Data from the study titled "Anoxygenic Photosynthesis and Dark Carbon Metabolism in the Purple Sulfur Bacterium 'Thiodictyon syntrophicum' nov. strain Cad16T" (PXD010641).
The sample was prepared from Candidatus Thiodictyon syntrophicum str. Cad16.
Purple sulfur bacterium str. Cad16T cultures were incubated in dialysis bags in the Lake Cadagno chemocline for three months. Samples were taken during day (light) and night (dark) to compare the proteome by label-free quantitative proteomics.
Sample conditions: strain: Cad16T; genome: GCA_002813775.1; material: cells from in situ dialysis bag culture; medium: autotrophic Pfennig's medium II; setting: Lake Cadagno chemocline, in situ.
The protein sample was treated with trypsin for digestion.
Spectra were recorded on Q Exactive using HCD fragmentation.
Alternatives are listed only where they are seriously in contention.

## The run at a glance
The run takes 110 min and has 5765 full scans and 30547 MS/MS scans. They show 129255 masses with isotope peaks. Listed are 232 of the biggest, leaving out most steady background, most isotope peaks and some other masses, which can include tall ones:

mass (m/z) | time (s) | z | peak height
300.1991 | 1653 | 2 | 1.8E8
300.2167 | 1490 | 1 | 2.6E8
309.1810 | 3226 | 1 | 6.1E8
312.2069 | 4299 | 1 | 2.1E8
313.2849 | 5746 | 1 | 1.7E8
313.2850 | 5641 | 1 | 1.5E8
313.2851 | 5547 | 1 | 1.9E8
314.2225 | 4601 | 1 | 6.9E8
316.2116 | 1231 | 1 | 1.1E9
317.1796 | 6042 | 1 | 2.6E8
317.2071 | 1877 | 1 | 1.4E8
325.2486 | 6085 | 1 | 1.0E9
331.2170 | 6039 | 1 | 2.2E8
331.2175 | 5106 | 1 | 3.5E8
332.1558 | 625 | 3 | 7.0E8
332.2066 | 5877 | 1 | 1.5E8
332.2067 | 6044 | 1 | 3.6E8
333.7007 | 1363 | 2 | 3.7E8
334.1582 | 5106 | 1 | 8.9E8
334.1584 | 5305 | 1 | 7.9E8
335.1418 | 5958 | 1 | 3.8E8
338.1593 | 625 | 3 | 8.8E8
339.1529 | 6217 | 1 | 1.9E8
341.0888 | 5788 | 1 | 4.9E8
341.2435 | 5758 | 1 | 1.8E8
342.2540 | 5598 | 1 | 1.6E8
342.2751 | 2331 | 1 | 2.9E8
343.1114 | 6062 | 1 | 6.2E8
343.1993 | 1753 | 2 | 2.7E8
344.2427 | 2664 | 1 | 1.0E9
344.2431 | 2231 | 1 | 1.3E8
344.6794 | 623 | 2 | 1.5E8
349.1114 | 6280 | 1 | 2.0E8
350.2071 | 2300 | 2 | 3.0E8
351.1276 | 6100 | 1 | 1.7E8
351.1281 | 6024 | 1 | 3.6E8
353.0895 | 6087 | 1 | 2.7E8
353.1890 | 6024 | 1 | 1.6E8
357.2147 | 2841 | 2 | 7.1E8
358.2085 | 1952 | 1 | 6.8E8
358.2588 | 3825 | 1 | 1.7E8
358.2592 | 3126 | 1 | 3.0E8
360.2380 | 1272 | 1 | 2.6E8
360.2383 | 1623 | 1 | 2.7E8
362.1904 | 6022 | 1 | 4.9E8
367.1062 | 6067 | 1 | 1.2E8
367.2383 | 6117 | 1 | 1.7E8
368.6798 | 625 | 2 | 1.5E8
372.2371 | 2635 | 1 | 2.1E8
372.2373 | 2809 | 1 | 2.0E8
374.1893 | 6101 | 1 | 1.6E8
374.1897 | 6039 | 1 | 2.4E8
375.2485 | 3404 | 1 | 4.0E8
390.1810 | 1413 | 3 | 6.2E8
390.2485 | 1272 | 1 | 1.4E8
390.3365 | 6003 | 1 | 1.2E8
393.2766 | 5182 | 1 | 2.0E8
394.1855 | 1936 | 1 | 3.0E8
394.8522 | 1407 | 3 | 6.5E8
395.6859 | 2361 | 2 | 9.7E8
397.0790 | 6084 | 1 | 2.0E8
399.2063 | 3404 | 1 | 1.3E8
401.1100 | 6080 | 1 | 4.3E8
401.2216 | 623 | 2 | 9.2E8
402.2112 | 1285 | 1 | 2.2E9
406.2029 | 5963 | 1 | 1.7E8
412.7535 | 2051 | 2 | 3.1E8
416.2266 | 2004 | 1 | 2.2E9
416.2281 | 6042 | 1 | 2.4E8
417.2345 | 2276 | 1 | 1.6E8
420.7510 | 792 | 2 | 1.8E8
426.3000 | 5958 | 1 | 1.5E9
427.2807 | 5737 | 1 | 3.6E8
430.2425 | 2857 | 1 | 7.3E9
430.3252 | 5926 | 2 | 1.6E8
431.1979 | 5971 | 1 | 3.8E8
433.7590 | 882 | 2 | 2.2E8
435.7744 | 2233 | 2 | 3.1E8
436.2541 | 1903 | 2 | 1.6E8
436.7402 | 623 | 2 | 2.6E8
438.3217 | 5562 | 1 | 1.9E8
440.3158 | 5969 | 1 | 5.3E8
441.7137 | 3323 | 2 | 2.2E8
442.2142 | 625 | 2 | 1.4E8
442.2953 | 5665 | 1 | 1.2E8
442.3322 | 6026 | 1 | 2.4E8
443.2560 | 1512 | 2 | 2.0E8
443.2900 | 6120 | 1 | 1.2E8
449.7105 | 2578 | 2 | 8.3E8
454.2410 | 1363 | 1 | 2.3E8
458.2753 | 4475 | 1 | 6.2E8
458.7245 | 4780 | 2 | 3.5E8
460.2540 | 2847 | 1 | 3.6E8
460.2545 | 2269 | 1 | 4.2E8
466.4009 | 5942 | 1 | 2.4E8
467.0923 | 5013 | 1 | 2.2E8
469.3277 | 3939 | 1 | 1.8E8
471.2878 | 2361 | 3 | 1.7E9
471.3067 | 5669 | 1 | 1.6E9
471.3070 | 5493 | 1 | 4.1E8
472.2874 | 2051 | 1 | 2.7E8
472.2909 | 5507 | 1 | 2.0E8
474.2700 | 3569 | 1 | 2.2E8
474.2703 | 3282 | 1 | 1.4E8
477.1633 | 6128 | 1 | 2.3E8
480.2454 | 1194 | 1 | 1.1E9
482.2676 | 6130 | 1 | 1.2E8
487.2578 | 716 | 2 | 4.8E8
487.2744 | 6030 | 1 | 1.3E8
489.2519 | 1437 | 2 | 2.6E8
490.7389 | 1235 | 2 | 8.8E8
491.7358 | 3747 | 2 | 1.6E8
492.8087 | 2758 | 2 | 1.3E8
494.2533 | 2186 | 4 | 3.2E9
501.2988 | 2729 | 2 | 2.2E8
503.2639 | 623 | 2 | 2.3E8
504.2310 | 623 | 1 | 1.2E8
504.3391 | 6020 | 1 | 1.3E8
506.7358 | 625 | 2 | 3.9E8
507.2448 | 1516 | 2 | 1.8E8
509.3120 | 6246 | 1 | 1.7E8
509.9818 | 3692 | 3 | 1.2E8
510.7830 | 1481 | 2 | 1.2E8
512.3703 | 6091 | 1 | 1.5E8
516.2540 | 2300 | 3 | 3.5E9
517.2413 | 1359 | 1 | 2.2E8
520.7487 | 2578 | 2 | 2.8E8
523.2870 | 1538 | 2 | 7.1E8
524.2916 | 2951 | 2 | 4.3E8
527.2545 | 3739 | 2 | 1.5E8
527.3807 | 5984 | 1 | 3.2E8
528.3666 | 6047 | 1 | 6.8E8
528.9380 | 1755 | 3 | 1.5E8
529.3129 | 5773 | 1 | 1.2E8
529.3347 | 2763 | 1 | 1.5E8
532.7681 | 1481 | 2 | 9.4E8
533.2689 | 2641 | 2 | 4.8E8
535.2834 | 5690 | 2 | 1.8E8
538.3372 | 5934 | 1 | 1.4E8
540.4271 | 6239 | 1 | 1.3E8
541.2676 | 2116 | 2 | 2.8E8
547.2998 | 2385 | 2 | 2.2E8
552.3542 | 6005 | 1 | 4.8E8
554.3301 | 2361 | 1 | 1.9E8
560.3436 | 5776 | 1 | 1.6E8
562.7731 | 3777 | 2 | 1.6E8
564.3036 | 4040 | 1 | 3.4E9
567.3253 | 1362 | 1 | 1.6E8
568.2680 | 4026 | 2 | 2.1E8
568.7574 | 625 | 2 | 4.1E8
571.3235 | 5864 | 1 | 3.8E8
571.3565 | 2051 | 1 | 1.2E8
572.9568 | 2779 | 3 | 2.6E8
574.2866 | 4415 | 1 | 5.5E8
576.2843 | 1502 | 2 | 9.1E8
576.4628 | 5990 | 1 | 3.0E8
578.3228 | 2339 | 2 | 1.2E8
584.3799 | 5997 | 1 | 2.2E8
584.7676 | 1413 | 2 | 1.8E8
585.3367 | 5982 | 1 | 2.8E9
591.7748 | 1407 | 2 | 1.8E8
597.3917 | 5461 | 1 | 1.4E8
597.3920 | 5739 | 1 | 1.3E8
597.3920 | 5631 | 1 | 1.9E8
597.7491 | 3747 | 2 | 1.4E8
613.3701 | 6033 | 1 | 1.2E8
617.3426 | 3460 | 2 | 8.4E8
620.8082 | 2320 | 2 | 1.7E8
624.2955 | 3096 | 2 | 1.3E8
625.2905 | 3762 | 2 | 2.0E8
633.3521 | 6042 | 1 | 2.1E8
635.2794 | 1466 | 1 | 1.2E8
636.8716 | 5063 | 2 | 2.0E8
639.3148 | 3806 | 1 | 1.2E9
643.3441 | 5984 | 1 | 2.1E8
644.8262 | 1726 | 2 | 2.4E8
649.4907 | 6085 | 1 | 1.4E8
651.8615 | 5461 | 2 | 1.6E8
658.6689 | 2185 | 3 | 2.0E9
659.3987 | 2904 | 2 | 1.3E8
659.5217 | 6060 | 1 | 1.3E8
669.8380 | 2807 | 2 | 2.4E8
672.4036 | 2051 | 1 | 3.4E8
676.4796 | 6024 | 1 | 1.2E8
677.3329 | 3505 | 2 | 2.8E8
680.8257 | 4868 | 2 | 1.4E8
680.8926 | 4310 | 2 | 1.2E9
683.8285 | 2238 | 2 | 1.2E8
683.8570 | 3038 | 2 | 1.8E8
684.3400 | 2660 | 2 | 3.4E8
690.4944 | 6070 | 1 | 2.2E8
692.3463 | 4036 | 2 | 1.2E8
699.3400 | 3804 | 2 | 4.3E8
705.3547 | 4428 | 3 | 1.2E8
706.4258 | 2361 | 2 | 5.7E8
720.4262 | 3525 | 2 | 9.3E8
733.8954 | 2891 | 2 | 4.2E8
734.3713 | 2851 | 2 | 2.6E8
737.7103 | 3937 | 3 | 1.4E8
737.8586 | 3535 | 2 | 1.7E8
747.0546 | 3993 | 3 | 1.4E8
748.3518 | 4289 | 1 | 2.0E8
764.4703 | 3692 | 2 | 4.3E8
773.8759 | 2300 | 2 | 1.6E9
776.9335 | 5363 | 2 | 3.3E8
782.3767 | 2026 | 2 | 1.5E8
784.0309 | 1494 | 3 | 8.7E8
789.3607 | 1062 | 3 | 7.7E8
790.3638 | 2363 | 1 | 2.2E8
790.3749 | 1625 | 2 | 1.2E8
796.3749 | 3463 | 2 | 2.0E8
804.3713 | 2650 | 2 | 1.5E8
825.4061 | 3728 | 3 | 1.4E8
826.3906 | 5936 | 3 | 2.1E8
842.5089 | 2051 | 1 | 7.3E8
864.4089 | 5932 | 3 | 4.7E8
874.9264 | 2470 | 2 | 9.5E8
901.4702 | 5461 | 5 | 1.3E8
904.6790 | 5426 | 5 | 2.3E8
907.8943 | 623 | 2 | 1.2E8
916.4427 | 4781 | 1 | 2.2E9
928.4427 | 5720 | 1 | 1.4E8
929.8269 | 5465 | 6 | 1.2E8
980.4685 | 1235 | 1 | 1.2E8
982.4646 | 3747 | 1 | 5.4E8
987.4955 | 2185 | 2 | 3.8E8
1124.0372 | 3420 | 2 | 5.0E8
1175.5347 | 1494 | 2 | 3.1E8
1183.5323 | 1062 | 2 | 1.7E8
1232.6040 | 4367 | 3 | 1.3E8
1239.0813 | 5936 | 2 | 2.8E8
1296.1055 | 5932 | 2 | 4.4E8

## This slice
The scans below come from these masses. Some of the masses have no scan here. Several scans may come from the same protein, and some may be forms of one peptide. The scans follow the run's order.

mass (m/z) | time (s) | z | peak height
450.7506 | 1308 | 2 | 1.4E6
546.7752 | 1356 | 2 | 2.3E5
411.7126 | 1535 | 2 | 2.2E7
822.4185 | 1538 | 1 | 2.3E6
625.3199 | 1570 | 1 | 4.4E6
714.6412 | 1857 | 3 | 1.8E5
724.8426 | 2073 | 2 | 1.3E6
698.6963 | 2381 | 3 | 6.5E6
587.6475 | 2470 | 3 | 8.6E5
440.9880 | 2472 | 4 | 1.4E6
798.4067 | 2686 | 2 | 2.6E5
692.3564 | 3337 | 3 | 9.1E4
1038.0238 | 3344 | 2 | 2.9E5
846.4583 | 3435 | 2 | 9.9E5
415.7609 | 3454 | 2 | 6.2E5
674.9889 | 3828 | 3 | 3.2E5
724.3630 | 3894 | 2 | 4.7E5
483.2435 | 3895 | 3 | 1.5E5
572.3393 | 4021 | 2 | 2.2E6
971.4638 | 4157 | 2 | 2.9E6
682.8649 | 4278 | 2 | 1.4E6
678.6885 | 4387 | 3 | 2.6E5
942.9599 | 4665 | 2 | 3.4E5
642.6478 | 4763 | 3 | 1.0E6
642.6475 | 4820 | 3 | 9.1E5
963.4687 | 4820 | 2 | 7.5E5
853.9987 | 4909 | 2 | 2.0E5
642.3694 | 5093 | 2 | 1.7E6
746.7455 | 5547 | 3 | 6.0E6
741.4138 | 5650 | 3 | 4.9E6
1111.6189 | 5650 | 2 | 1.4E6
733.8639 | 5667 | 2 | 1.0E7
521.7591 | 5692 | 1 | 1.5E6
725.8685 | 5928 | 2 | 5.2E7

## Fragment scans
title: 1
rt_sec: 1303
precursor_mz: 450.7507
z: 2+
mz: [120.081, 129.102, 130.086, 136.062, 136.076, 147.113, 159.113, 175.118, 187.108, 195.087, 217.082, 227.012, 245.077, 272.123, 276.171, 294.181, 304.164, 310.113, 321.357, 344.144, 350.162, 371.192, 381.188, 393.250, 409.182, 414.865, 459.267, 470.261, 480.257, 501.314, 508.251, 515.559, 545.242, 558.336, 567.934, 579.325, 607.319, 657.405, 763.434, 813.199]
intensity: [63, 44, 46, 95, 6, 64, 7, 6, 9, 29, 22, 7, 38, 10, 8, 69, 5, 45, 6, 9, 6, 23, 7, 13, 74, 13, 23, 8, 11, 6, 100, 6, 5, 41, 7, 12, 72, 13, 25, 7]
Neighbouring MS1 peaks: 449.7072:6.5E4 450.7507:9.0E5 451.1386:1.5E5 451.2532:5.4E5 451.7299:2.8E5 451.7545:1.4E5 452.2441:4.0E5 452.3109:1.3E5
Sequence: HGDVVVFK
Assignment confidence: high, 99%
Runners-up: none
Ions assigned: [(120.081, "imm(F)"), (129.102, "y1-H2O"), (130.086, "y1-NH3"), (147.113, "y1"), (195.087, "b2"), (272.123, "internal GDV"), (276.171, "y2-H2O"), (294.181, "y2"), (304.164, "b6(2+)"), (310.113, "b3"), (371.192, "internal GDVV"), (381.188, "a4"), (393.250, "y3"), (409.182, "b4"), (480.257, "a5"), (508.251, "b5"), (579.325, "a6"), (607.319, "b6"), (763.434, "y7")]

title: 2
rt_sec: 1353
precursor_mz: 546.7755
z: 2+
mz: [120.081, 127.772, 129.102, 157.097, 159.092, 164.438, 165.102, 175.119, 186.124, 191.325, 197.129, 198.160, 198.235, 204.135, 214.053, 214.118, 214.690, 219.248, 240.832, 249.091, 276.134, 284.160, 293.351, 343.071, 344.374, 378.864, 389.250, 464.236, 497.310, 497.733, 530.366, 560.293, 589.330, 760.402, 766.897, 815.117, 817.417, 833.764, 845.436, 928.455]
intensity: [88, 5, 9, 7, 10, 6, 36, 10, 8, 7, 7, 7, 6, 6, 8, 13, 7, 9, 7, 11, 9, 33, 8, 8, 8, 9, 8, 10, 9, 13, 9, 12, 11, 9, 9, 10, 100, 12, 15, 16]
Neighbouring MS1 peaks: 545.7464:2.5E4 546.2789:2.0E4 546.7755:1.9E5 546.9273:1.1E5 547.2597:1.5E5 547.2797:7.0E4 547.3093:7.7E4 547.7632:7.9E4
Sequence: FQGGNAETLR
Assignment confidence: high, 99%
Runners-up: none
Ions assigned: [(120.081, "imm(F)"), (175.119, "y1"), (276.134, "b2"), (389.250, "y3"), (464.236, "y9-H2O(2+)"), (589.330, "y5"), (760.402, "y7"), (817.417, "y8"), (928.455, "y9-NH3")]

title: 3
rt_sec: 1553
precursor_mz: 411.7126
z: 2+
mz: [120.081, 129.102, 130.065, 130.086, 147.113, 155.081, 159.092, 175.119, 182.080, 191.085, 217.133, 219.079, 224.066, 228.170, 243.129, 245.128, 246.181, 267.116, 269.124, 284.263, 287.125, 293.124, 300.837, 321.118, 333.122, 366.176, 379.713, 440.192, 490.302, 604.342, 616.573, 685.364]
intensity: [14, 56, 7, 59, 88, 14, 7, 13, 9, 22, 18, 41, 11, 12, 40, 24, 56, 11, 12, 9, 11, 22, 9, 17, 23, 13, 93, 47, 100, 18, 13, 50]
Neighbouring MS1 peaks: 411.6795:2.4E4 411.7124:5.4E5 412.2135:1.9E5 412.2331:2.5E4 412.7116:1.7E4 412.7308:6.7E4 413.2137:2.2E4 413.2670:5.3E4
Sequence: M(+15.99)ANPFVK
Assignment confidence: high, 99%
Runners-up: none
Ions assigned: [(120.081, "imm(F)"), (129.102, "y1-H2O"), (130.086, "y1-NH3"), (147.113, "y1"), (155.081, "b2-CH4SO"), (191.085, "a2"), (217.133, "internal PF-CO"), (219.079, "b2"), (228.170, "y2-H2O"), (245.128, "internal PF"), (246.181, "y2"), (269.124, "b3-CH4SO"), (333.122, "b3"), (366.176, "b4-CH4SO"), (379.713, "precursor-CH4SO(2+)"), (490.302, "y4"), (604.342, "y5")]

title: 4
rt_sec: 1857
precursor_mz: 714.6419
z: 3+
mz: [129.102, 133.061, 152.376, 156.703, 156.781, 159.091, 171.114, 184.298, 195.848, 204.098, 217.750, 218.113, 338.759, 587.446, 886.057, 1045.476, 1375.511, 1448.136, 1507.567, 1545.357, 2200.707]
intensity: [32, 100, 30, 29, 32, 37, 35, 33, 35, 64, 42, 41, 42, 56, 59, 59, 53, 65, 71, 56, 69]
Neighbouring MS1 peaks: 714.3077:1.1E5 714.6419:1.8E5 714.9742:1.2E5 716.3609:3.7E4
Sequence: unassigned

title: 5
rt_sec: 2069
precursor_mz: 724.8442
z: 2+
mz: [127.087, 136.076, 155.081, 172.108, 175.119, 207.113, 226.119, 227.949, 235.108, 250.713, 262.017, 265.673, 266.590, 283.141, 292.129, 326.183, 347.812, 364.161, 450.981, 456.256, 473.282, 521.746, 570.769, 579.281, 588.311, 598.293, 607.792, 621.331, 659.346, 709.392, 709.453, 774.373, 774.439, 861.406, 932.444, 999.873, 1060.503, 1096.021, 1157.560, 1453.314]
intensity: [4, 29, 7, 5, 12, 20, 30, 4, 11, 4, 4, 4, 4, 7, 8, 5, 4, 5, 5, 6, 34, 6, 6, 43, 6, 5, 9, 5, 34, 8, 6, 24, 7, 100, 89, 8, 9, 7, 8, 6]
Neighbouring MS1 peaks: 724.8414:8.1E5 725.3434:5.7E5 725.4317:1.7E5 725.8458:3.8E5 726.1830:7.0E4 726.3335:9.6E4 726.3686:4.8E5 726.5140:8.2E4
Sequence: YAGPQASDADNLAR
Assignment confidence: high, 99%
Runners-up: none
Ions assigned: [(127.087, "internal GP-CO"), (136.076, "imm(Y)"), (155.081, "internal GP"), (175.119, "y1"), (207.113, "a2"), (226.119, "internal PQ"), (235.108, "b2"), (283.141, "internal GPQ"), (292.129, "b3"), (456.256, "y4-NH3"), (473.282, "y4"), (521.746, "y10-H2O(2+)"), (570.769, "y11-NH3(2+)"), (579.281, "y11(2+)"), (588.311, "y5"), (607.792, "y12(2+)"), (659.346, "y6"), (774.373, "y7"), (861.406, "y8"), (932.444, "y9"), (1060.503, "y10"), (1157.560, "y11")]

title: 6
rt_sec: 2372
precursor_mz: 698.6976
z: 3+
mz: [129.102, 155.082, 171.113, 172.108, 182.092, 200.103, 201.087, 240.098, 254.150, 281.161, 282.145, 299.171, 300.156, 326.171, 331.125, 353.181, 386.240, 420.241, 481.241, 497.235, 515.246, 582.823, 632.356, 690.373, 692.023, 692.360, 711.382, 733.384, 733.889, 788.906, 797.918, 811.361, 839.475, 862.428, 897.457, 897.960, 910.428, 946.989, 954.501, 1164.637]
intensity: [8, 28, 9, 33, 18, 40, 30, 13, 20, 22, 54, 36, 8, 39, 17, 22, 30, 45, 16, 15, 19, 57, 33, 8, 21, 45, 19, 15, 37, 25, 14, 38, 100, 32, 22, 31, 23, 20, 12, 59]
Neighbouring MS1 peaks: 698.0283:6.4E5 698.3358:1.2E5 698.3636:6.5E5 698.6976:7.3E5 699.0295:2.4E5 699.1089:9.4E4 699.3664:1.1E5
Sequence: QAVAEQSDVPLDPAREPAAK picked at isotope +2
Assignment confidence: fairly high, 90%
Runners-up: none
Ions assigned: [(129.102, "y1-H2O"), (171.113, "internal AV"), (172.108, "a2"), (182.092, "b2-H2O"), (200.103, "b2"), (201.087, "internal AE"), (281.161, "b3-H2O"), (282.145, "b3-NH3"), (299.171, "b3"), (300.156, "internal VAE"), (326.171, "internal PLD"), (331.125, "internal QSD"), (353.181, "b4-NH3"), (386.240, "y4"), (420.241, "y8(2+)"), (481.241, "b5-H2O"), (582.823, "y11(2+)"), (632.356, "y12(2+)"), (692.023, "precursor-H2O(3+)"), (692.360, "precursor-H2O(3+) isotope"), (733.384, "y14(2+)"), (733.889, "y14(2+) isotope"), (788.906, "y15-NH3(2+)"), (811.361, "b8-H2O"), (839.475, "y8"), (897.457, "y17(2+)"), (897.960, "y17(2+) isotope"), (910.428, "b9-H2O"), (946.989, "y18(2+)"), (954.501, "y9"), (1164.637, "y11")]

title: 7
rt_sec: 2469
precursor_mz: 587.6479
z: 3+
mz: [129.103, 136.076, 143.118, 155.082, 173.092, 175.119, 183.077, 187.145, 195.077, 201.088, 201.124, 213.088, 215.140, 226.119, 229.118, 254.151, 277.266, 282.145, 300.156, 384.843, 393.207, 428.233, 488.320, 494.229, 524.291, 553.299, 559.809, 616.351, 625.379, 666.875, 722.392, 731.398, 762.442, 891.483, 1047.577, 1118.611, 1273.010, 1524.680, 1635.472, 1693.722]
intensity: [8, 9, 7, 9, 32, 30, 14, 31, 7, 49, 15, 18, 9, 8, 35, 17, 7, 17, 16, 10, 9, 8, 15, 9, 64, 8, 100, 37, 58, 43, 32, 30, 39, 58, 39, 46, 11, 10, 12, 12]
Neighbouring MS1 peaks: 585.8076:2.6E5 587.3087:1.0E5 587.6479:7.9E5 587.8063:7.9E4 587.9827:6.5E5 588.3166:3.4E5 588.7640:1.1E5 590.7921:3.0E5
Sequence: EAVETLAGVEHHTLVR
Assignment confidence: high, 99%
Runners-up: none
Ions assigned: [(173.092, "a2"), (175.119, "y1"), (183.077, "b2-H2O"), (187.145, "internal TL-CO"), (201.088, "b2"), (201.124, "internal VE-CO"), (215.140, "internal TL"), (229.118, "internal VE"), (282.145, "b3-H2O"), (300.156, "b3"), (488.320, "y4"), (524.291, "y9(2+)"), (559.809, "y10(2+)"), (616.351, "y11(2+)"), (625.379, "y5"), (666.875, "y12(2+)"), (722.392, "y13-H2O(2+)"), (731.398, "y13(2+)"), (762.442, "y6"), (891.483, "y7"), (1047.577, "y9"), (1118.611, "y10")]

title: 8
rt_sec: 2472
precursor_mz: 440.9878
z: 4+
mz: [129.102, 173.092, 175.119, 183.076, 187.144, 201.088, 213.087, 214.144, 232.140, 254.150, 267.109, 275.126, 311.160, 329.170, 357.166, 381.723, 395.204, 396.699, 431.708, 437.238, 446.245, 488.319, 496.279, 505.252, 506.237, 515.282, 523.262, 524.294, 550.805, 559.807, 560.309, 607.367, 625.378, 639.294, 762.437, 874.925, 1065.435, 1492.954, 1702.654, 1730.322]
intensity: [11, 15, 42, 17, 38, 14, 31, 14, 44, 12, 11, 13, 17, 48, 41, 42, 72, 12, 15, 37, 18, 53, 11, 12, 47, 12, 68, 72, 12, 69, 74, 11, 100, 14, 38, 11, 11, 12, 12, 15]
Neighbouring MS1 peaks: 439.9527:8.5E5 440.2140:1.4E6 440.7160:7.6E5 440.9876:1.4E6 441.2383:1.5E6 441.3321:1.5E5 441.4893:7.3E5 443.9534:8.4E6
The same neutral mass as scan 7, at another charge and at about the same time. The peaks in common include that scan's b2, y1, y4, y5, y6, y9(2+) and y10(2+).
Sequence: EAVETLAGVEHHTLVR
Assignment confidence: high, 99%
Runners-up: none
Ions assigned: [(173.092, "a2"), (175.119, "y1"), (183.076, "b2-H2O"), (201.088, "b2"), (267.109, "internal EH"), (275.126, "internal HH"), (381.723, "y6(2+)"), (437.238, "y7-H2O(2+)"), (446.245, "y7(2+)"), (488.319, "y4"), (515.282, "y9-H2O(2+)"), (524.294, "y9(2+)"), (550.805, "y10-H2O(2+)"), (559.807, "y10(2+)"), (560.309, "y10(2+) isotope"), (607.367, "y5-H2O"), (625.378, "y5"), (762.437, "y6")]

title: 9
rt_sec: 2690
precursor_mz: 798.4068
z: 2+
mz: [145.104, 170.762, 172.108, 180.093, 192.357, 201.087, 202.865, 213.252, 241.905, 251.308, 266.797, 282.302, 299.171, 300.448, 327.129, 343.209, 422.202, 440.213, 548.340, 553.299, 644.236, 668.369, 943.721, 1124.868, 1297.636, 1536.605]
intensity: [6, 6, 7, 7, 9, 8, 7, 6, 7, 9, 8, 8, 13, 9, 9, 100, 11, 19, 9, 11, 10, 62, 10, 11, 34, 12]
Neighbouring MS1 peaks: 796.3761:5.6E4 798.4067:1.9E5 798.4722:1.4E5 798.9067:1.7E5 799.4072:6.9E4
Sequence: QAVAEQSDVPLDPAR
Assignment confidence: low, 60%
Runners-up: none
Ions assigned: [(172.108, "a2"), (201.087, "internal AE"), (299.171, "b3"), (343.209, "y3"), (553.299, "y5-H2O"), (668.369, "y6"), (1297.636, "y12")]

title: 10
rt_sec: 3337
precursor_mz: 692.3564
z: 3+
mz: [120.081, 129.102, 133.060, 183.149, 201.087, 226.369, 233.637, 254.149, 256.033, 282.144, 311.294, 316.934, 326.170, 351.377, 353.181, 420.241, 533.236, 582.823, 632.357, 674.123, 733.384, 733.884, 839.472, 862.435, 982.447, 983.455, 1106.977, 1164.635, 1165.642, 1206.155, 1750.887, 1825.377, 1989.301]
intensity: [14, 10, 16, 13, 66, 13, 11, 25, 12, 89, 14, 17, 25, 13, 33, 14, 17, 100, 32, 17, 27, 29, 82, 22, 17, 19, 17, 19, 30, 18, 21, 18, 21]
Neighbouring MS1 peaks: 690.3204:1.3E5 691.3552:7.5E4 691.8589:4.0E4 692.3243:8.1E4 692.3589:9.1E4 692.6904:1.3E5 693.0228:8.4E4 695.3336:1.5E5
Sequence: (-17.03)-QAVAEQSDVPLDPAREPAAK
Assignment confidence: fairly high, 90%
Runners-up: none
Ions assigned: [(129.102, "y1-H2O"), (201.087, "internal AE"), (254.149, "a3"), (282.144, "b3"), (326.170, "internal PLD"), (353.181, "b4"), (420.241, "y8(2+)"), (582.823, "y11(2+)"), (632.357, "y12(2+)"), (733.384, "y14(2+)"), (733.884, "y14(2+) isotope"), (839.472, "y8"), (1164.635, "y11")]

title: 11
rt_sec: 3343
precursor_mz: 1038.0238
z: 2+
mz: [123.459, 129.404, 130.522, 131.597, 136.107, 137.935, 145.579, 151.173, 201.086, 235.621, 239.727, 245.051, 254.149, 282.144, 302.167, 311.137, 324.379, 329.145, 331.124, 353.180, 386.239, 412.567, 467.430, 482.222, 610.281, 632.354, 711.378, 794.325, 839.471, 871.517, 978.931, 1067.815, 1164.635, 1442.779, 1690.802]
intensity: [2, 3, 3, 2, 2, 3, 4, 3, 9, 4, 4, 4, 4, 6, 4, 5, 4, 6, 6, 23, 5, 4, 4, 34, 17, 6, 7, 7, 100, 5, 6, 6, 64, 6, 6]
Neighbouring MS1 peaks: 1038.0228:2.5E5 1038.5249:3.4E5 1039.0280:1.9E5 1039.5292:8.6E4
The same neutral mass as scan 10, at another charge and at about the same time. Shared peaks include that scan's b3, b4, y8, y11 and y12(2+).
Sequence: (-17.03)-QAVAEQSDVPLDPAREPAAK
Assignment confidence: fairly high, 90%
Runners-up: none
Ions assigned: [(201.086, "internal AE"), (254.149, "a3"), (282.144, "b3"), (329.145, "internal AEQ"), (331.124, "internal QSD"), (353.180, "b4"), (386.239, "y4"), (482.222, "b5"), (610.281, "b6"), (632.354, "y12(2+)"), (794.325, "b8-H2O"), (839.471, "y8"), (1164.635, "y11")]

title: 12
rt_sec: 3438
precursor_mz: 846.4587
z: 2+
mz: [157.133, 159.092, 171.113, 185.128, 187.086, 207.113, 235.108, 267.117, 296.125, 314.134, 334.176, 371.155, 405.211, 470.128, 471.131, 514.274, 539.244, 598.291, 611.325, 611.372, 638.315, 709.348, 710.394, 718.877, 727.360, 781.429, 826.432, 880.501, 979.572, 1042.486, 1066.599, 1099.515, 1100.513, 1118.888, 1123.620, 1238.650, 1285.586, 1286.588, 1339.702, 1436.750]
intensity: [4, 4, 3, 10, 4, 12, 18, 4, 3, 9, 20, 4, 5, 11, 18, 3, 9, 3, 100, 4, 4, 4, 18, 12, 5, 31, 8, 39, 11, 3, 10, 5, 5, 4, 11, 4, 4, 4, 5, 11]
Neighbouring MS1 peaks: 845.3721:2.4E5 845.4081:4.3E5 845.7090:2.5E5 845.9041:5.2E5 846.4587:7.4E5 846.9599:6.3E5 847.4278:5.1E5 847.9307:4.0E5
Sequence: ALAPTDGSVVAVPGPAGGR
Assignment confidence: high, 99%
Runners-up: none
Ions assigned: [(157.133, "a2"), (171.113, "internal VA"), (185.128, "b2"), (296.125, "internal PTD-H2O"), (314.134, "internal PTD"), (371.155, "internal PTDG"), (514.274, "y6"), (611.325, "y7"), (710.394, "y8"), (718.877, "y16(2+)"), (781.429, "y9"), (880.501, "y10"), (979.572, "y11"), (1066.599, "y12"), (1123.620, "y13"), (1238.650, "y14"), (1339.702, "y15"), (1436.750, "y16")]

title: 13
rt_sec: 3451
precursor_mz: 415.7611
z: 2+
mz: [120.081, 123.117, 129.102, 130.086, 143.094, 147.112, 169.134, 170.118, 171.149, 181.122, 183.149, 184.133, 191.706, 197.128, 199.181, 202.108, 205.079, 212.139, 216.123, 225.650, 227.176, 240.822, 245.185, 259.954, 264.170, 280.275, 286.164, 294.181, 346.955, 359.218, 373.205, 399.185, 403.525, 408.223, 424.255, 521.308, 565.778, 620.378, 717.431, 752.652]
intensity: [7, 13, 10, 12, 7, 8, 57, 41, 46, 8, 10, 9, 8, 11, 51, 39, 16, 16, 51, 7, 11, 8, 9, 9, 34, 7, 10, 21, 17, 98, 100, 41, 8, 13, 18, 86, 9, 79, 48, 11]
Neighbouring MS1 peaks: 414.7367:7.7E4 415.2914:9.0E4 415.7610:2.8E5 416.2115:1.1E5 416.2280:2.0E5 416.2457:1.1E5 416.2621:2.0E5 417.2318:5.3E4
Sequence: LPVLNFK
Assignment confidence: high, 99%
Runners-up: none
Ions assigned: [(120.081, "imm(F)"), (129.102, "y1-H2O"), (130.086, "y1-NH3"), (147.112, "y1"), (183.149, "a2"), (294.181, "y2"), (359.218, "y6(2+)"), (408.223, "y3"), (424.255, "internal PVLN"), (521.308, "y4"), (620.378, "y5"), (717.431, "y6")]

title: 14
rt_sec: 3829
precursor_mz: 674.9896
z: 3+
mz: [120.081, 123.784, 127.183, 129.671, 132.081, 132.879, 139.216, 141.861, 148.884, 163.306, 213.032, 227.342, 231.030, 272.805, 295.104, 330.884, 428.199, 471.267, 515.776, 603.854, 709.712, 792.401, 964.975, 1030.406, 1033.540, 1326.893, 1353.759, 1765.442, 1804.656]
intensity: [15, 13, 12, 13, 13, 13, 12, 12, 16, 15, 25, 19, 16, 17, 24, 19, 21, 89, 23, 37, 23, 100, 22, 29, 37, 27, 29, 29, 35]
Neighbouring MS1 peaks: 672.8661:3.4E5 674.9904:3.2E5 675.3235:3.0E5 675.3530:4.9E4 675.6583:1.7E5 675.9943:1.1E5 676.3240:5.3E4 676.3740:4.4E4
Sequence: no peptide assigned

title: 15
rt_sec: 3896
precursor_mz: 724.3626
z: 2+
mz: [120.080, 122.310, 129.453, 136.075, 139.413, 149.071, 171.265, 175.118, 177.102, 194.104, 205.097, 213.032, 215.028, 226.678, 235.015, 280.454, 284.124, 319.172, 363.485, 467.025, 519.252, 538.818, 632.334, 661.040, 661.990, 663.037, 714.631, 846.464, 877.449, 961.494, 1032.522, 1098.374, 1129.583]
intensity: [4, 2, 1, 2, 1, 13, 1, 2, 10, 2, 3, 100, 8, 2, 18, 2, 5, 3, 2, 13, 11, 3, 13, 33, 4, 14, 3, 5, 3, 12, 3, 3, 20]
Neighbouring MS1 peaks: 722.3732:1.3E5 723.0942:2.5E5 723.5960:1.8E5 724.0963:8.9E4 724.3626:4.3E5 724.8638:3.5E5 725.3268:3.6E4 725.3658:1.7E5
Sequence: GFNPADTLIAEGSR
Assignment confidence: high, 99%
Runners-up: none
Ions assigned: [(120.080, "imm(F)"), (175.118, "y1"), (177.102, "a2"), (205.097, "b2"), (284.124, "internal PAD"), (319.172, "y3"), (519.252, "y5"), (632.334, "y6"), (846.464, "y8"), (961.494, "y9"), (1032.522, "y10"), (1129.583, "y11")]

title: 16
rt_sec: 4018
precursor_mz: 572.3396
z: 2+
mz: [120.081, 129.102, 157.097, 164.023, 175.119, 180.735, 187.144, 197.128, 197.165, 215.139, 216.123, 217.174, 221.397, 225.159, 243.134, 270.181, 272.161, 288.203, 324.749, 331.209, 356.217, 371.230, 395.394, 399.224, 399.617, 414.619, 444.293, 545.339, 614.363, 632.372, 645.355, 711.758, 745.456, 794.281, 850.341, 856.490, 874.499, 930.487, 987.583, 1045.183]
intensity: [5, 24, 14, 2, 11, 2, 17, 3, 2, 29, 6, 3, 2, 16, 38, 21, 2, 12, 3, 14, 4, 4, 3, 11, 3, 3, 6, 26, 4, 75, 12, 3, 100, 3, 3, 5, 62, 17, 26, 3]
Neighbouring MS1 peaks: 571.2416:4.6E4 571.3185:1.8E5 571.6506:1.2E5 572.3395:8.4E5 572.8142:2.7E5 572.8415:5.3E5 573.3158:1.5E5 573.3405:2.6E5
Sequence: GVLELSTIGVR
Assignment confidence: high, 99%
Runners-up: none
Ions assigned: [(129.102, "a2"), (157.097, "b2"), (175.119, "y1"), (187.144, "internal TI-CO"), (197.128, "internal TI-H2O"), (215.139, "internal TI"), (243.134, "internal LE"), (270.181, "b3"), (272.161, "internal TIG"), (331.209, "y3"), (356.217, "internal LEL"), (371.230, "a4"), (399.224, "b4"), (444.293, "y4"), (545.339, "y5"), (614.363, "y6-H2O"), (632.372, "y6"), (745.456, "y7"), (856.490, "y8-H2O"), (874.499, "y8"), (987.583, "y9")]

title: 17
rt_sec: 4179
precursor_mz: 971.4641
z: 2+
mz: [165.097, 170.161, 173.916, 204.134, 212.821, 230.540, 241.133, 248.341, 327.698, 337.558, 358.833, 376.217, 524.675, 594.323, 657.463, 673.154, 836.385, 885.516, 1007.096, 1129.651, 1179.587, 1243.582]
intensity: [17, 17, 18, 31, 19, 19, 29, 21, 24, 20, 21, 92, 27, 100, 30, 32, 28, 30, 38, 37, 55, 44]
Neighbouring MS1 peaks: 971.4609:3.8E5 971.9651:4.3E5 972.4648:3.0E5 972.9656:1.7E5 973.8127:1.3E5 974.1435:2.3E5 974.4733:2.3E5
Sequence: WVENGIGM(+15.99)AGM(+15.99)GIAFATGK
Assignment confidence: low, 60%
Runners-up: none
Ions assigned: [(204.134, "y2"), (376.217, "y4"), (594.323, "y6"), (1179.587, "y13-CH4SO"), (1243.582, "y13")]

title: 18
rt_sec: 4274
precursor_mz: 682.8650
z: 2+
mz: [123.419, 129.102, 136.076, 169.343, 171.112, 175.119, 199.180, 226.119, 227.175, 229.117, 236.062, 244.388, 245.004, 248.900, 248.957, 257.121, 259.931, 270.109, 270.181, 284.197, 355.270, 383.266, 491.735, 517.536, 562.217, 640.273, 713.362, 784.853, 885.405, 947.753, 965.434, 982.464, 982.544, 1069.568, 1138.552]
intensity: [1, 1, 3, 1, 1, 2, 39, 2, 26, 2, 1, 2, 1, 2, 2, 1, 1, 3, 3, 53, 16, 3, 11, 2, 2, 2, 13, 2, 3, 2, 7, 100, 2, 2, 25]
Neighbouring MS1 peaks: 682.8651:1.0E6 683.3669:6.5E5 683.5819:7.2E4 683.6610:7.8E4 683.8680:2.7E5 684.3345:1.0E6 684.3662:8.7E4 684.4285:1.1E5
Sequence: IIGVPGDEVFYR
Assignment confidence: high, 99%
Runners-up: none
Ions assigned: [(136.076, "imm(Y)"), (171.112, "internal IG"), (175.119, "y1"), (199.180, "a2"), (227.175, "b2"), (229.117, "internal EV"), (270.109, "internal PGD"), (270.181, "internal IGV"), (284.197, "b3"), (355.270, "a4"), (383.266, "b4"), (491.735, "y8(2+)"), (713.362, "y5"), (885.405, "y7"), (965.434, "y8-NH3"), (982.464, "y8"), (1138.552, "y10")]

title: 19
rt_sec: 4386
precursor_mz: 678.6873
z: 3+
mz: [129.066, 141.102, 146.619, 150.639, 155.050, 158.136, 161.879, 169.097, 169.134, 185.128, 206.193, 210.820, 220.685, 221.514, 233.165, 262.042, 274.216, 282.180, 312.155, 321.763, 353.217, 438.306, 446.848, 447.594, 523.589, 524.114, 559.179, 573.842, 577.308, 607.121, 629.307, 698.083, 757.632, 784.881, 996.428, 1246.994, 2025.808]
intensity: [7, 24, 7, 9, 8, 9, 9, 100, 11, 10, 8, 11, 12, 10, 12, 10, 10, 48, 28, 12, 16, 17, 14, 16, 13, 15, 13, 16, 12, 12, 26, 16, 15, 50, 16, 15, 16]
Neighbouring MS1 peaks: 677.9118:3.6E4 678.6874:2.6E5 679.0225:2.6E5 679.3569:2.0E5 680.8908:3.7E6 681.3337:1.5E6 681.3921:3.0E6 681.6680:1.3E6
Sequence: IAPALPVDPMTAHLEAPGHP
Assignment confidence: fairly high, 90%
Runners-up: none
Ions assigned: [(185.128, "b2"), (282.180, "b3"), (312.155, "internal PVD"), (353.217, "b4"), (629.307, "y12(2+)"), (784.881, "y15(2+)")]

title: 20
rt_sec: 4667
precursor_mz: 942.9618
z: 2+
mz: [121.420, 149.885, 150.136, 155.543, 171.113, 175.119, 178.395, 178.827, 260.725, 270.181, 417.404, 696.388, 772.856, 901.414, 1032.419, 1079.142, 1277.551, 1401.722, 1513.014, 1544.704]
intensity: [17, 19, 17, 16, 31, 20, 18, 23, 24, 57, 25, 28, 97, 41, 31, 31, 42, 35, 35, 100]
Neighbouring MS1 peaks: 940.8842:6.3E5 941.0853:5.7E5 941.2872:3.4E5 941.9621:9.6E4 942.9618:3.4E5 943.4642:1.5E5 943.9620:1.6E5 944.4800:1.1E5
Sequence: VAVAPGIGFGDYGDEYVR
Assignment confidence: fairly high, 90%
Runners-up: none
Ions assigned: [(171.113, "b2"), (175.119, "y1"), (270.181, "b3"), (772.856, "y14(2+)"), (901.414, "y7"), (1277.551, "y11"), (1544.704, "y14")]

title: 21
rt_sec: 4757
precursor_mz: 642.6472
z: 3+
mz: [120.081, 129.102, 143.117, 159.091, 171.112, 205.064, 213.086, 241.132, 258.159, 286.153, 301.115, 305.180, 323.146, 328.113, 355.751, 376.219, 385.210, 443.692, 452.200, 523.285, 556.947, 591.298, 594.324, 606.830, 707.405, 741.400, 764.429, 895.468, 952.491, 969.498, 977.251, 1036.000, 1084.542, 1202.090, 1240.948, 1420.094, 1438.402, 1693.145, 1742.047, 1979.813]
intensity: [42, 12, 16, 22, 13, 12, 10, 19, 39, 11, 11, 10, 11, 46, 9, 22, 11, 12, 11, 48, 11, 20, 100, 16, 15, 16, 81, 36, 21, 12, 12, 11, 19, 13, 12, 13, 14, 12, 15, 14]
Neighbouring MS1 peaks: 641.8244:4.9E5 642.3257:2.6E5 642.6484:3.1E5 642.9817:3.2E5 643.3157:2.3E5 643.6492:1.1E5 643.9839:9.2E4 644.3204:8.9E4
Sequence: WVENGIGM(+15.99)AGMGIAFATGK
Assignment confidence: high, 99%
Runners-up: none
Ions assigned: [(120.081, "imm(F)"), (129.102, "y1-H2O"), (143.117, "internal GI-CO"), (159.091, "imm(W)"), (171.112, "internal GI"), (205.064, "internal GM(+15.99)"), (258.159, "a2"), (286.153, "b2"), (301.115, "internal ENG"), (305.180, "y3"), (376.219, "y4"), (523.285, "y5"), (594.324, "y6"), (707.405, "y7"), (764.429, "y8"), (895.468, "y9"), (952.491, "y10")]

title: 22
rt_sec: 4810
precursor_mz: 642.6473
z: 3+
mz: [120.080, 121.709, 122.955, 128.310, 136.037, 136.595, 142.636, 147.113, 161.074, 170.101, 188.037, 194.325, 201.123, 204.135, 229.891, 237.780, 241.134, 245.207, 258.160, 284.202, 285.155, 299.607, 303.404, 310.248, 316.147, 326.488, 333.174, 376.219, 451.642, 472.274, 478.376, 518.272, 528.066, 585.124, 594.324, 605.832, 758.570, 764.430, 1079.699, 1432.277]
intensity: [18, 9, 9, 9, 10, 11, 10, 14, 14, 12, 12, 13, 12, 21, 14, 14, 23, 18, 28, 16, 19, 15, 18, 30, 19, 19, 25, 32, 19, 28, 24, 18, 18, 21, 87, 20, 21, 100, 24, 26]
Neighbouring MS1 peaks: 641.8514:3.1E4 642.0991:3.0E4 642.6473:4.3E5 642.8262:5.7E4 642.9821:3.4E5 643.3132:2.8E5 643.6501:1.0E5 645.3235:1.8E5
The same precursor as scan 21. Shared peaks include that scan's y4, y6 and y8.
Sequence: WVENGIGM(+15.99)AGMGIAFATGK
Assignment confidence: low, 55%
Runners-up: WVENGIGMAGM(+15.99)GIAFATGK (very low, 35%)
Ions assigned under the best match: [(120.080, "imm(F)"), (147.113, "y1"), (204.135, "y2"), (258.160, "a2"), (285.155, "internal NGI"), (376.219, "y4"), (594.324, "y6"), (764.430, "y8")]

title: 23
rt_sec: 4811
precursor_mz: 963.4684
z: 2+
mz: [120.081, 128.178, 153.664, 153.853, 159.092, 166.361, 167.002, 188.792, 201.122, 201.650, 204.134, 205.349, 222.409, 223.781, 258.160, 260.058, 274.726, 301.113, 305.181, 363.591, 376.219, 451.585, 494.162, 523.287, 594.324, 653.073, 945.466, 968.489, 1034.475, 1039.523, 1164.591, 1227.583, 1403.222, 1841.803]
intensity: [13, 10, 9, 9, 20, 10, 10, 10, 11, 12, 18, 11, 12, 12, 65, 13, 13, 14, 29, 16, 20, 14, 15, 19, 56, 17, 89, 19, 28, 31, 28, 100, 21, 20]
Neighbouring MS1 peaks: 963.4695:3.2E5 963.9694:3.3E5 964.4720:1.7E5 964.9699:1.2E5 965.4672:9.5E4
The same neutral mass as scan 21, at another charge. A modification may sit on another residue here, which would move the fragments between the two sites. The peaks in common include scan 21's y3, y4, y5 and y6.
Sequence: WVENGIGMAGM(+15.99)GIAFATGK
Assignment confidence: fairly high, 90%
Runners-up: none
Ions assigned: [(120.081, "imm(F)"), (159.092, "imm(W)"), (204.134, "y2"), (258.160, "a2"), (301.113, "internal ENG"), (305.181, "y3"), (376.219, "y4"), (523.287, "y5"), (594.324, "y6"), (968.489, "y10"), (1039.523, "y11"), (1227.583, "y13")]

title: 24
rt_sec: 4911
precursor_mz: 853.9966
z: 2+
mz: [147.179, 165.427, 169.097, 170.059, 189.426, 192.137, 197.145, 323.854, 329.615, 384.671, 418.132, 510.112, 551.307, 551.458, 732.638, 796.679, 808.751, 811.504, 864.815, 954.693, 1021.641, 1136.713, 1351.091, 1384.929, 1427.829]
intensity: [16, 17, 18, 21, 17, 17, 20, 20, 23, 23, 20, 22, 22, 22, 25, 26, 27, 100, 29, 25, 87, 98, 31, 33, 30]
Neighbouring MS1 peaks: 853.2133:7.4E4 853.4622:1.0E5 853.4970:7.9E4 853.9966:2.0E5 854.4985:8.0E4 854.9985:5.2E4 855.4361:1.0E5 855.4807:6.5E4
Sequence: none found

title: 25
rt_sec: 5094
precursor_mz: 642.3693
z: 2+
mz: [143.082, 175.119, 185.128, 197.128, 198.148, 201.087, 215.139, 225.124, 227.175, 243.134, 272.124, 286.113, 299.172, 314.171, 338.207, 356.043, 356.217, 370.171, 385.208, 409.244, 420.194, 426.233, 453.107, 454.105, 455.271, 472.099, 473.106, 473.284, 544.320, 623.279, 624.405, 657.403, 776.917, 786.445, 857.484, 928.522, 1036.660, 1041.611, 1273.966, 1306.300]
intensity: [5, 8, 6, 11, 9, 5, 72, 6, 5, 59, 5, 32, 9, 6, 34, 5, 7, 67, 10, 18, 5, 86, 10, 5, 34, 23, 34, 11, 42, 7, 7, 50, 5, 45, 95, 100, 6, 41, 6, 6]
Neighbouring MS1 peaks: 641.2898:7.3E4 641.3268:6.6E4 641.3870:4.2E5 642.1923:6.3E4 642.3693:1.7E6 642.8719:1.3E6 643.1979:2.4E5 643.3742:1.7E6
Sequence: ELLAAELANLAR
Assignment confidence: high, 99%
Runners-up: none
Ions assigned: [(143.082, "internal AA"), (175.119, "y1"), (185.128, "internal LA"), (201.087, "internal AE"), (215.139, "a2"), (225.124, "b2-H2O"), (227.175, "internal LL"), (243.134, "b2"), (272.124, "internal AAE"), (299.172, "internal LAN"), (314.171, "internal AEL"), (338.207, "b3-H2O"), (356.217, "b3"), (385.208, "internal LAAE"), (409.244, "b4-H2O"), (455.271, "y4-H2O"), (473.284, "y4"), (544.320, "y5"), (657.403, "y6"), (786.445, "y7"), (857.484, "y8"), (928.522, "y9"), (1041.611, "y10")]

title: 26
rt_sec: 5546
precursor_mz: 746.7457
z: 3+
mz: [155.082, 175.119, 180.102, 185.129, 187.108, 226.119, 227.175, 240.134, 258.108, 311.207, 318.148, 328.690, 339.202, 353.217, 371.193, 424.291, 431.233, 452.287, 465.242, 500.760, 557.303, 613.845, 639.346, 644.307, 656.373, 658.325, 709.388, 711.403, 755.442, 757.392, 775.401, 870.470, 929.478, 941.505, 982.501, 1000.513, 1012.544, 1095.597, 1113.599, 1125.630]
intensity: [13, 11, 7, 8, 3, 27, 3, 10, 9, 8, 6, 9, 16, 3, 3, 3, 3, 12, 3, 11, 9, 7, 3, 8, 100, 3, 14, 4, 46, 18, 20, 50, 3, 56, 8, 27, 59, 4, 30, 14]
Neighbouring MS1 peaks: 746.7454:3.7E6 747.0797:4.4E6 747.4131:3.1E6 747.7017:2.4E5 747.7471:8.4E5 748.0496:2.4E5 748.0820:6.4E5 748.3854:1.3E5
Sequence: LM(+15.99)GLSGTVPGALLAADVPAALER
Assignment confidence: high, 99%
Runners-up: none
Ions assigned: [(155.082, "internal PG"), (175.119, "y1"), (185.129, "internal AL"), (226.119, "internal PGA"), (227.175, "internal LL"), (240.134, "internal PAA"), (258.108, "internal AAD"), (318.148, "b3"), (328.690, "y6(2+)"), (339.202, "internal PGAL"), (353.217, "internal PAAL"), (371.193, "internal LAAD"), (431.233, "b4"), (452.287, "internal PGALL"), (639.346, "y6-NH3"), (656.373, "y6"), (658.325, "b7-H2O"), (711.403, "b8-CH4SO"), (755.442, "y7"), (757.392, "b8-H2O"), (775.401, "b8"), (870.470, "y8"), (929.478, "b10"), (941.505, "y9"), (982.501, "b11-H2O"), (1000.513, "b11"), (1012.544, "y10"), (1095.597, "b12-H2O"), (1113.599, "b12"), (1125.630, "y11")]

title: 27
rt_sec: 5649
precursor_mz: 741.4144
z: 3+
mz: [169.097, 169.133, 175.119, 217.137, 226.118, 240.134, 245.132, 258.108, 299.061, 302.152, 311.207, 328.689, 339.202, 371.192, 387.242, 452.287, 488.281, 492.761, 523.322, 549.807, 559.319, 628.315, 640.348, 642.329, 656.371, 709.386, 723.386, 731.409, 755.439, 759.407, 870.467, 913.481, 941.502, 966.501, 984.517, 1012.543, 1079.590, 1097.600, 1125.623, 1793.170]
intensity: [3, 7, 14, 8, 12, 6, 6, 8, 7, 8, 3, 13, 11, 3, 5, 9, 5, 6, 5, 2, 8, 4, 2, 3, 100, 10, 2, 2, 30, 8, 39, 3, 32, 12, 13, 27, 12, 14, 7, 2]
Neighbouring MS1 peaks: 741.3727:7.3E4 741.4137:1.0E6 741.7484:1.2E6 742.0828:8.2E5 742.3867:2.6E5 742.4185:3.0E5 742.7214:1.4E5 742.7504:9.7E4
Compared with scan 26, this peptide measures about 15.99 Da lighter. The peaks in common include that scan's y1, y6, y6(2+), y7, y8, y9, y10 and y11. Moved by the same mass: that scan's b3 to 302.152, b8 to 759.407, b10 to 913.481, b11 to 984.517, b12 to 1097.600.
Sequence: LMGLSGTVPGALLAADVPAALER
Assignment confidence: high, 99%
Runners-up: none
Ions assigned: [(169.097, "internal PA"), (175.119, "y1"), (217.137, "a2"), (226.118, "internal PGA"), (240.134, "internal PAA"), (245.132, "b2"), (258.108, "internal AAD"), (302.152, "b3"), (328.689, "y6(2+)"), (339.202, "internal PGAL"), (371.192, "internal LAAD"), (452.287, "internal PGALL"), (488.281, "y4"), (523.322, "internal PGALLA"), (559.319, "y5"), (642.329, "b7-H2O"), (656.371, "y6"), (731.409, "a8"), (755.439, "y7"), (759.407, "b8"), (870.467, "y8"), (913.481, "b10"), (941.502, "y9"), (966.501, "b11-H2O"), (984.517, "b11"), (1012.543, "y10"), (1079.590, "b12-H2O"), (1097.600, "b12"), (1125.623, "y11")]

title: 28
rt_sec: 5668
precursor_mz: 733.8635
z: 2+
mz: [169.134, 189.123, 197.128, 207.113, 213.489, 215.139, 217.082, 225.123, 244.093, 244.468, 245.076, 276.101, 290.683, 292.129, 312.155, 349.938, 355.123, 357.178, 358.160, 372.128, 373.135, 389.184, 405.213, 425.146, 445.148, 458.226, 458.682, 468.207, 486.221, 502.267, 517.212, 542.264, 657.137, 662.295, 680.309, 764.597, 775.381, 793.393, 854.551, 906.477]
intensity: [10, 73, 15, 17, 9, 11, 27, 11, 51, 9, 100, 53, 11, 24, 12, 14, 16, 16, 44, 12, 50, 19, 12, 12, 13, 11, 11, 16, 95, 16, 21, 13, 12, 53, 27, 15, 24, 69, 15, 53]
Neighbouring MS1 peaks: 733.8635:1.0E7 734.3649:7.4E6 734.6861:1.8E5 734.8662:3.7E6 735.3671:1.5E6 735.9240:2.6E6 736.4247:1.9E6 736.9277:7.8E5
Sequence: SFGLM(+15.99)QIIGADELG
Assignment confidence: fairly high, 90%
Runners-up: none
Ions assigned: [(189.123, "y2"), (207.113, "a2"), (217.082, "internal DE-CO"), (244.093, "internal GAD"), (245.076, "internal DE"), (276.101, "internal M(+15.99)Q"), (292.129, "b3"), (357.178, "internal IGAD"), (358.160, "internal DEL"), (373.135, "internal GADE"), (389.184, "internal LM(+15.99)Q"), (405.213, "b4"), (486.221, "y5-H2O"), (502.267, "internal LM(+15.99)QI"), (662.295, "b6-H2O"), (680.309, "b6"), (775.381, "b7-H2O"), (793.393, "b7"), (906.477, "b8")]

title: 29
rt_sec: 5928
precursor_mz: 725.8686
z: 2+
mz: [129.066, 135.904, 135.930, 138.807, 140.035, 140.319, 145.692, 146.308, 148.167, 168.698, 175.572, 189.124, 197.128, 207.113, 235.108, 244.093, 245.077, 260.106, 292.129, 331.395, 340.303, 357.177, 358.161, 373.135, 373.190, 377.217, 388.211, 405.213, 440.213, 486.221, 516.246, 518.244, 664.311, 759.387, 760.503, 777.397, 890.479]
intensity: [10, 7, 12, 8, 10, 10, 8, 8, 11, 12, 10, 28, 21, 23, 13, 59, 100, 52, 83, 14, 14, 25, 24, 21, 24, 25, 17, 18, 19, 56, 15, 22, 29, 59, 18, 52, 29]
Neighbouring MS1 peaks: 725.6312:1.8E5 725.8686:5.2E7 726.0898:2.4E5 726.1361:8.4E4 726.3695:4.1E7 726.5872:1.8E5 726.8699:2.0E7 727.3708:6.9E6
Relative to scan 28, the neutral mass is about 15.99 Da lighter. The peaks in common include that scan's b3, b4 and y2. Moved by the same mass: scan 28's b6 to 664.311, b7 to 777.397, b8 to 890.479.
Sequence: SFGLMQIIGADELG
Assignment confidence: high, 99%
Runners-up: none
Ions assigned: [(129.066, "internal GA"), (189.124, "y2"), (207.113, "a2"), (235.108, "b2"), (244.093, "internal GAD"), (245.077, "internal DE"), (260.106, "internal MQ"), (292.129, "b3"), (357.177, "internal IGAD"), (358.161, "internal DEL"), (373.135, "internal GADE"), (373.190, "internal LMQ"), (377.217, "a4"), (405.213, "b4"), (486.221, "y5-H2O"), (518.244, "b5-H2O"), (664.311, "b6"), (759.387, "b7-H2O"), (777.397, "b7"), (890.479, "b8")]

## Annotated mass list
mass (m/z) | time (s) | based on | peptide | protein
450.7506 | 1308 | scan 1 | HGDVVVFK | Signal peptidase I (A0A2K8UE34)
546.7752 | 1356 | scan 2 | FQGGNAETLR | Cobalamin biosynthesis protein CbiX (A0A2K8UJ20)
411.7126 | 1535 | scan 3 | M(+15.99)ANPFVK | SCP-2 sterol transfer family protein (A0A2K8U521)
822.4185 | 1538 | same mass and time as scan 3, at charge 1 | M(+15.99)ANPFVK | SCP-2 sterol transfer family protein (A0A2K8U521)
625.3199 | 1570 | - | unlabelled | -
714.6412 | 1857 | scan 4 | unlabelled | -
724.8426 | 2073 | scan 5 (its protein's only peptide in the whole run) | YAGPQASDADNLAR | dITP/XTP pyrophosphatase (A0A2K8UEB5) (rests on one peptide)
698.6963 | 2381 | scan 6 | QAVAEQSDVPLDPAREPAAK picked at isotope +2 | DUF1840 domain-containing protein (A0A2K8U8M0)
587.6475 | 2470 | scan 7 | EAVETLAGVEHHTLVR | Signal peptidase I (A0A2K8UE34)
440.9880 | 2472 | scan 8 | EAVETLAGVEHHTLVR | Signal peptidase I (A0A2K8UE34)
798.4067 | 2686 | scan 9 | QAVAEQSDVPLDPAR (uncertain) | DUF1840 domain-containing protein (A0A2K8U8M0), if the peptide is right
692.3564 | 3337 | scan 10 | (-17.03)-QAVAEQSDVPLDPAREPAAK | DUF1840 domain-containing protein (A0A2K8U8M0)
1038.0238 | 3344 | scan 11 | (-17.03)-QAVAEQSDVPLDPAREPAAK | DUF1840 domain-containing protein (A0A2K8U8M0)
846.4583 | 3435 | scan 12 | ALAPTDGSVVAVPGPAGGR | Signal peptidase I (A0A2K8UE34)
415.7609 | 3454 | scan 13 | LPVLNFK | Signal peptidase I (A0A2K8UE34)
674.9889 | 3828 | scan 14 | unlabelled | -
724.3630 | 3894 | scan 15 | GFNPADTLIAEGSR | Cyclic nucleotide-binding domain-containing protein (A0A2K8U5U6)
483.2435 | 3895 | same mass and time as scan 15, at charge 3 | GFNPADTLIAEGSR | Cyclic nucleotide-binding domain-containing protein (A0A2K8U5U6)
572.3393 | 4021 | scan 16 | GVLELSTIGVR | Cyclic nucleotide-binding domain-containing protein (A0A2K8U5U6)
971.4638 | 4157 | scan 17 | WVENGIGM(+15.99)AGM(+15.99)GIAFATGK (uncertain) | SCP-2 sterol transfer family protein (A0A2K8U521), if the peptide is right
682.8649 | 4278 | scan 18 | IIGVPGDEVFYR | Signal peptidase I (A0A2K8UE34)
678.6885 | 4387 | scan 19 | IAPALPVDPMTAHLEAPGHP | Cobalamin biosynthesis protein CbiX (A0A2K8UJ20)
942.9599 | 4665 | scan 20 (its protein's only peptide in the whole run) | VAVAPGIGFGDYGDEYVR | Alanine transaminase (A0A2K8UBD2) (rests on one peptide)
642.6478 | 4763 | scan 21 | WVENGIGM(+15.99)AGMGIAFATGK | SCP-2 sterol transfer family protein (A0A2K8U521)
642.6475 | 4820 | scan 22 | WVENGIGM(+15.99)AGMGIAFATGK (site uncertain) | SCP-2 sterol transfer family protein (A0A2K8U521)
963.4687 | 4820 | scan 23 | WVENGIGMAGM(+15.99)GIAFATGK | SCP-2 sterol transfer family protein (A0A2K8U521)
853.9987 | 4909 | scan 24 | unlabelled | -
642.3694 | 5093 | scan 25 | ELLAAELANLAR | Cyclic nucleotide-binding domain-containing protein (A0A2K8U5U6)
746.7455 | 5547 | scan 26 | LM(+15.99)GLSGTVPGALLAADVPAALER | DUF1840 domain-containing protein (A0A2K8U8M0)
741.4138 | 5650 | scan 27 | LMGLSGTVPGALLAADVPAALER | DUF1840 domain-containing protein (A0A2K8U8M0)
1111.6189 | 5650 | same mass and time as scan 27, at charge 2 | LMGLSGTVPGALLAADVPAALER | DUF1840 domain-containing protein (A0A2K8U8M0)
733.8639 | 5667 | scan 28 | SFGLM(+15.99)QIIGADELG | SCP-2 sterol transfer family protein (A0A2K8U521)
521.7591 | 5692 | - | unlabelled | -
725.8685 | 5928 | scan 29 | SFGLMQIIGADELG | SCP-2 sterol transfer family protein (A0A2K8U521)

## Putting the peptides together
- Scans 1, 7, 8, 12, 13 and 18: 5 peptides of Signal peptidase I (THSYN_23915, A0A2K8UE34, Candidatus Thiodictyon). These scans cover residues 33-51, 108-114, 123-130, 143-154 and 187-202 of its 282 residues.
- Scans 2 and 19: 2 peptides of Cobalamin biosynthesis protein CbiX (THSYN_31930, A0A2K8UJ20, Candidatus Thiodictyon). These scans cover residues 15-24 and 280-299 of its 299 residues.
- Scans 3, 21, 22, 23, 28 and 29: 3 peptides of SCP-2 sterol transfer family protein (THSYN_06835, A0A2K8U521, Candidatus Thiodictyon). These scans cover residues 84-102 and 119-139 of its 139 residues. Scan 17 may belong here too.
- Scans 6, 10, 11, 26 and 27: 2 peptides of DUF1840 domain-containing protein (THSYN_13635, A0A2K8U8M0, Candidatus Thiodictyon). These scans cover residues 26-48 and 51-70 of its 106 residues. Scan 9 may belong here too.
- Scans 15, 16 and 25: 3 peptides of Cyclic nucleotide-binding domain-containing protein (THSYN_08155, A0A2K8U5U6, Candidatus Thiodictyon). These scans cover residues 25-38, 125-136 and 140-150 of its 158 residues.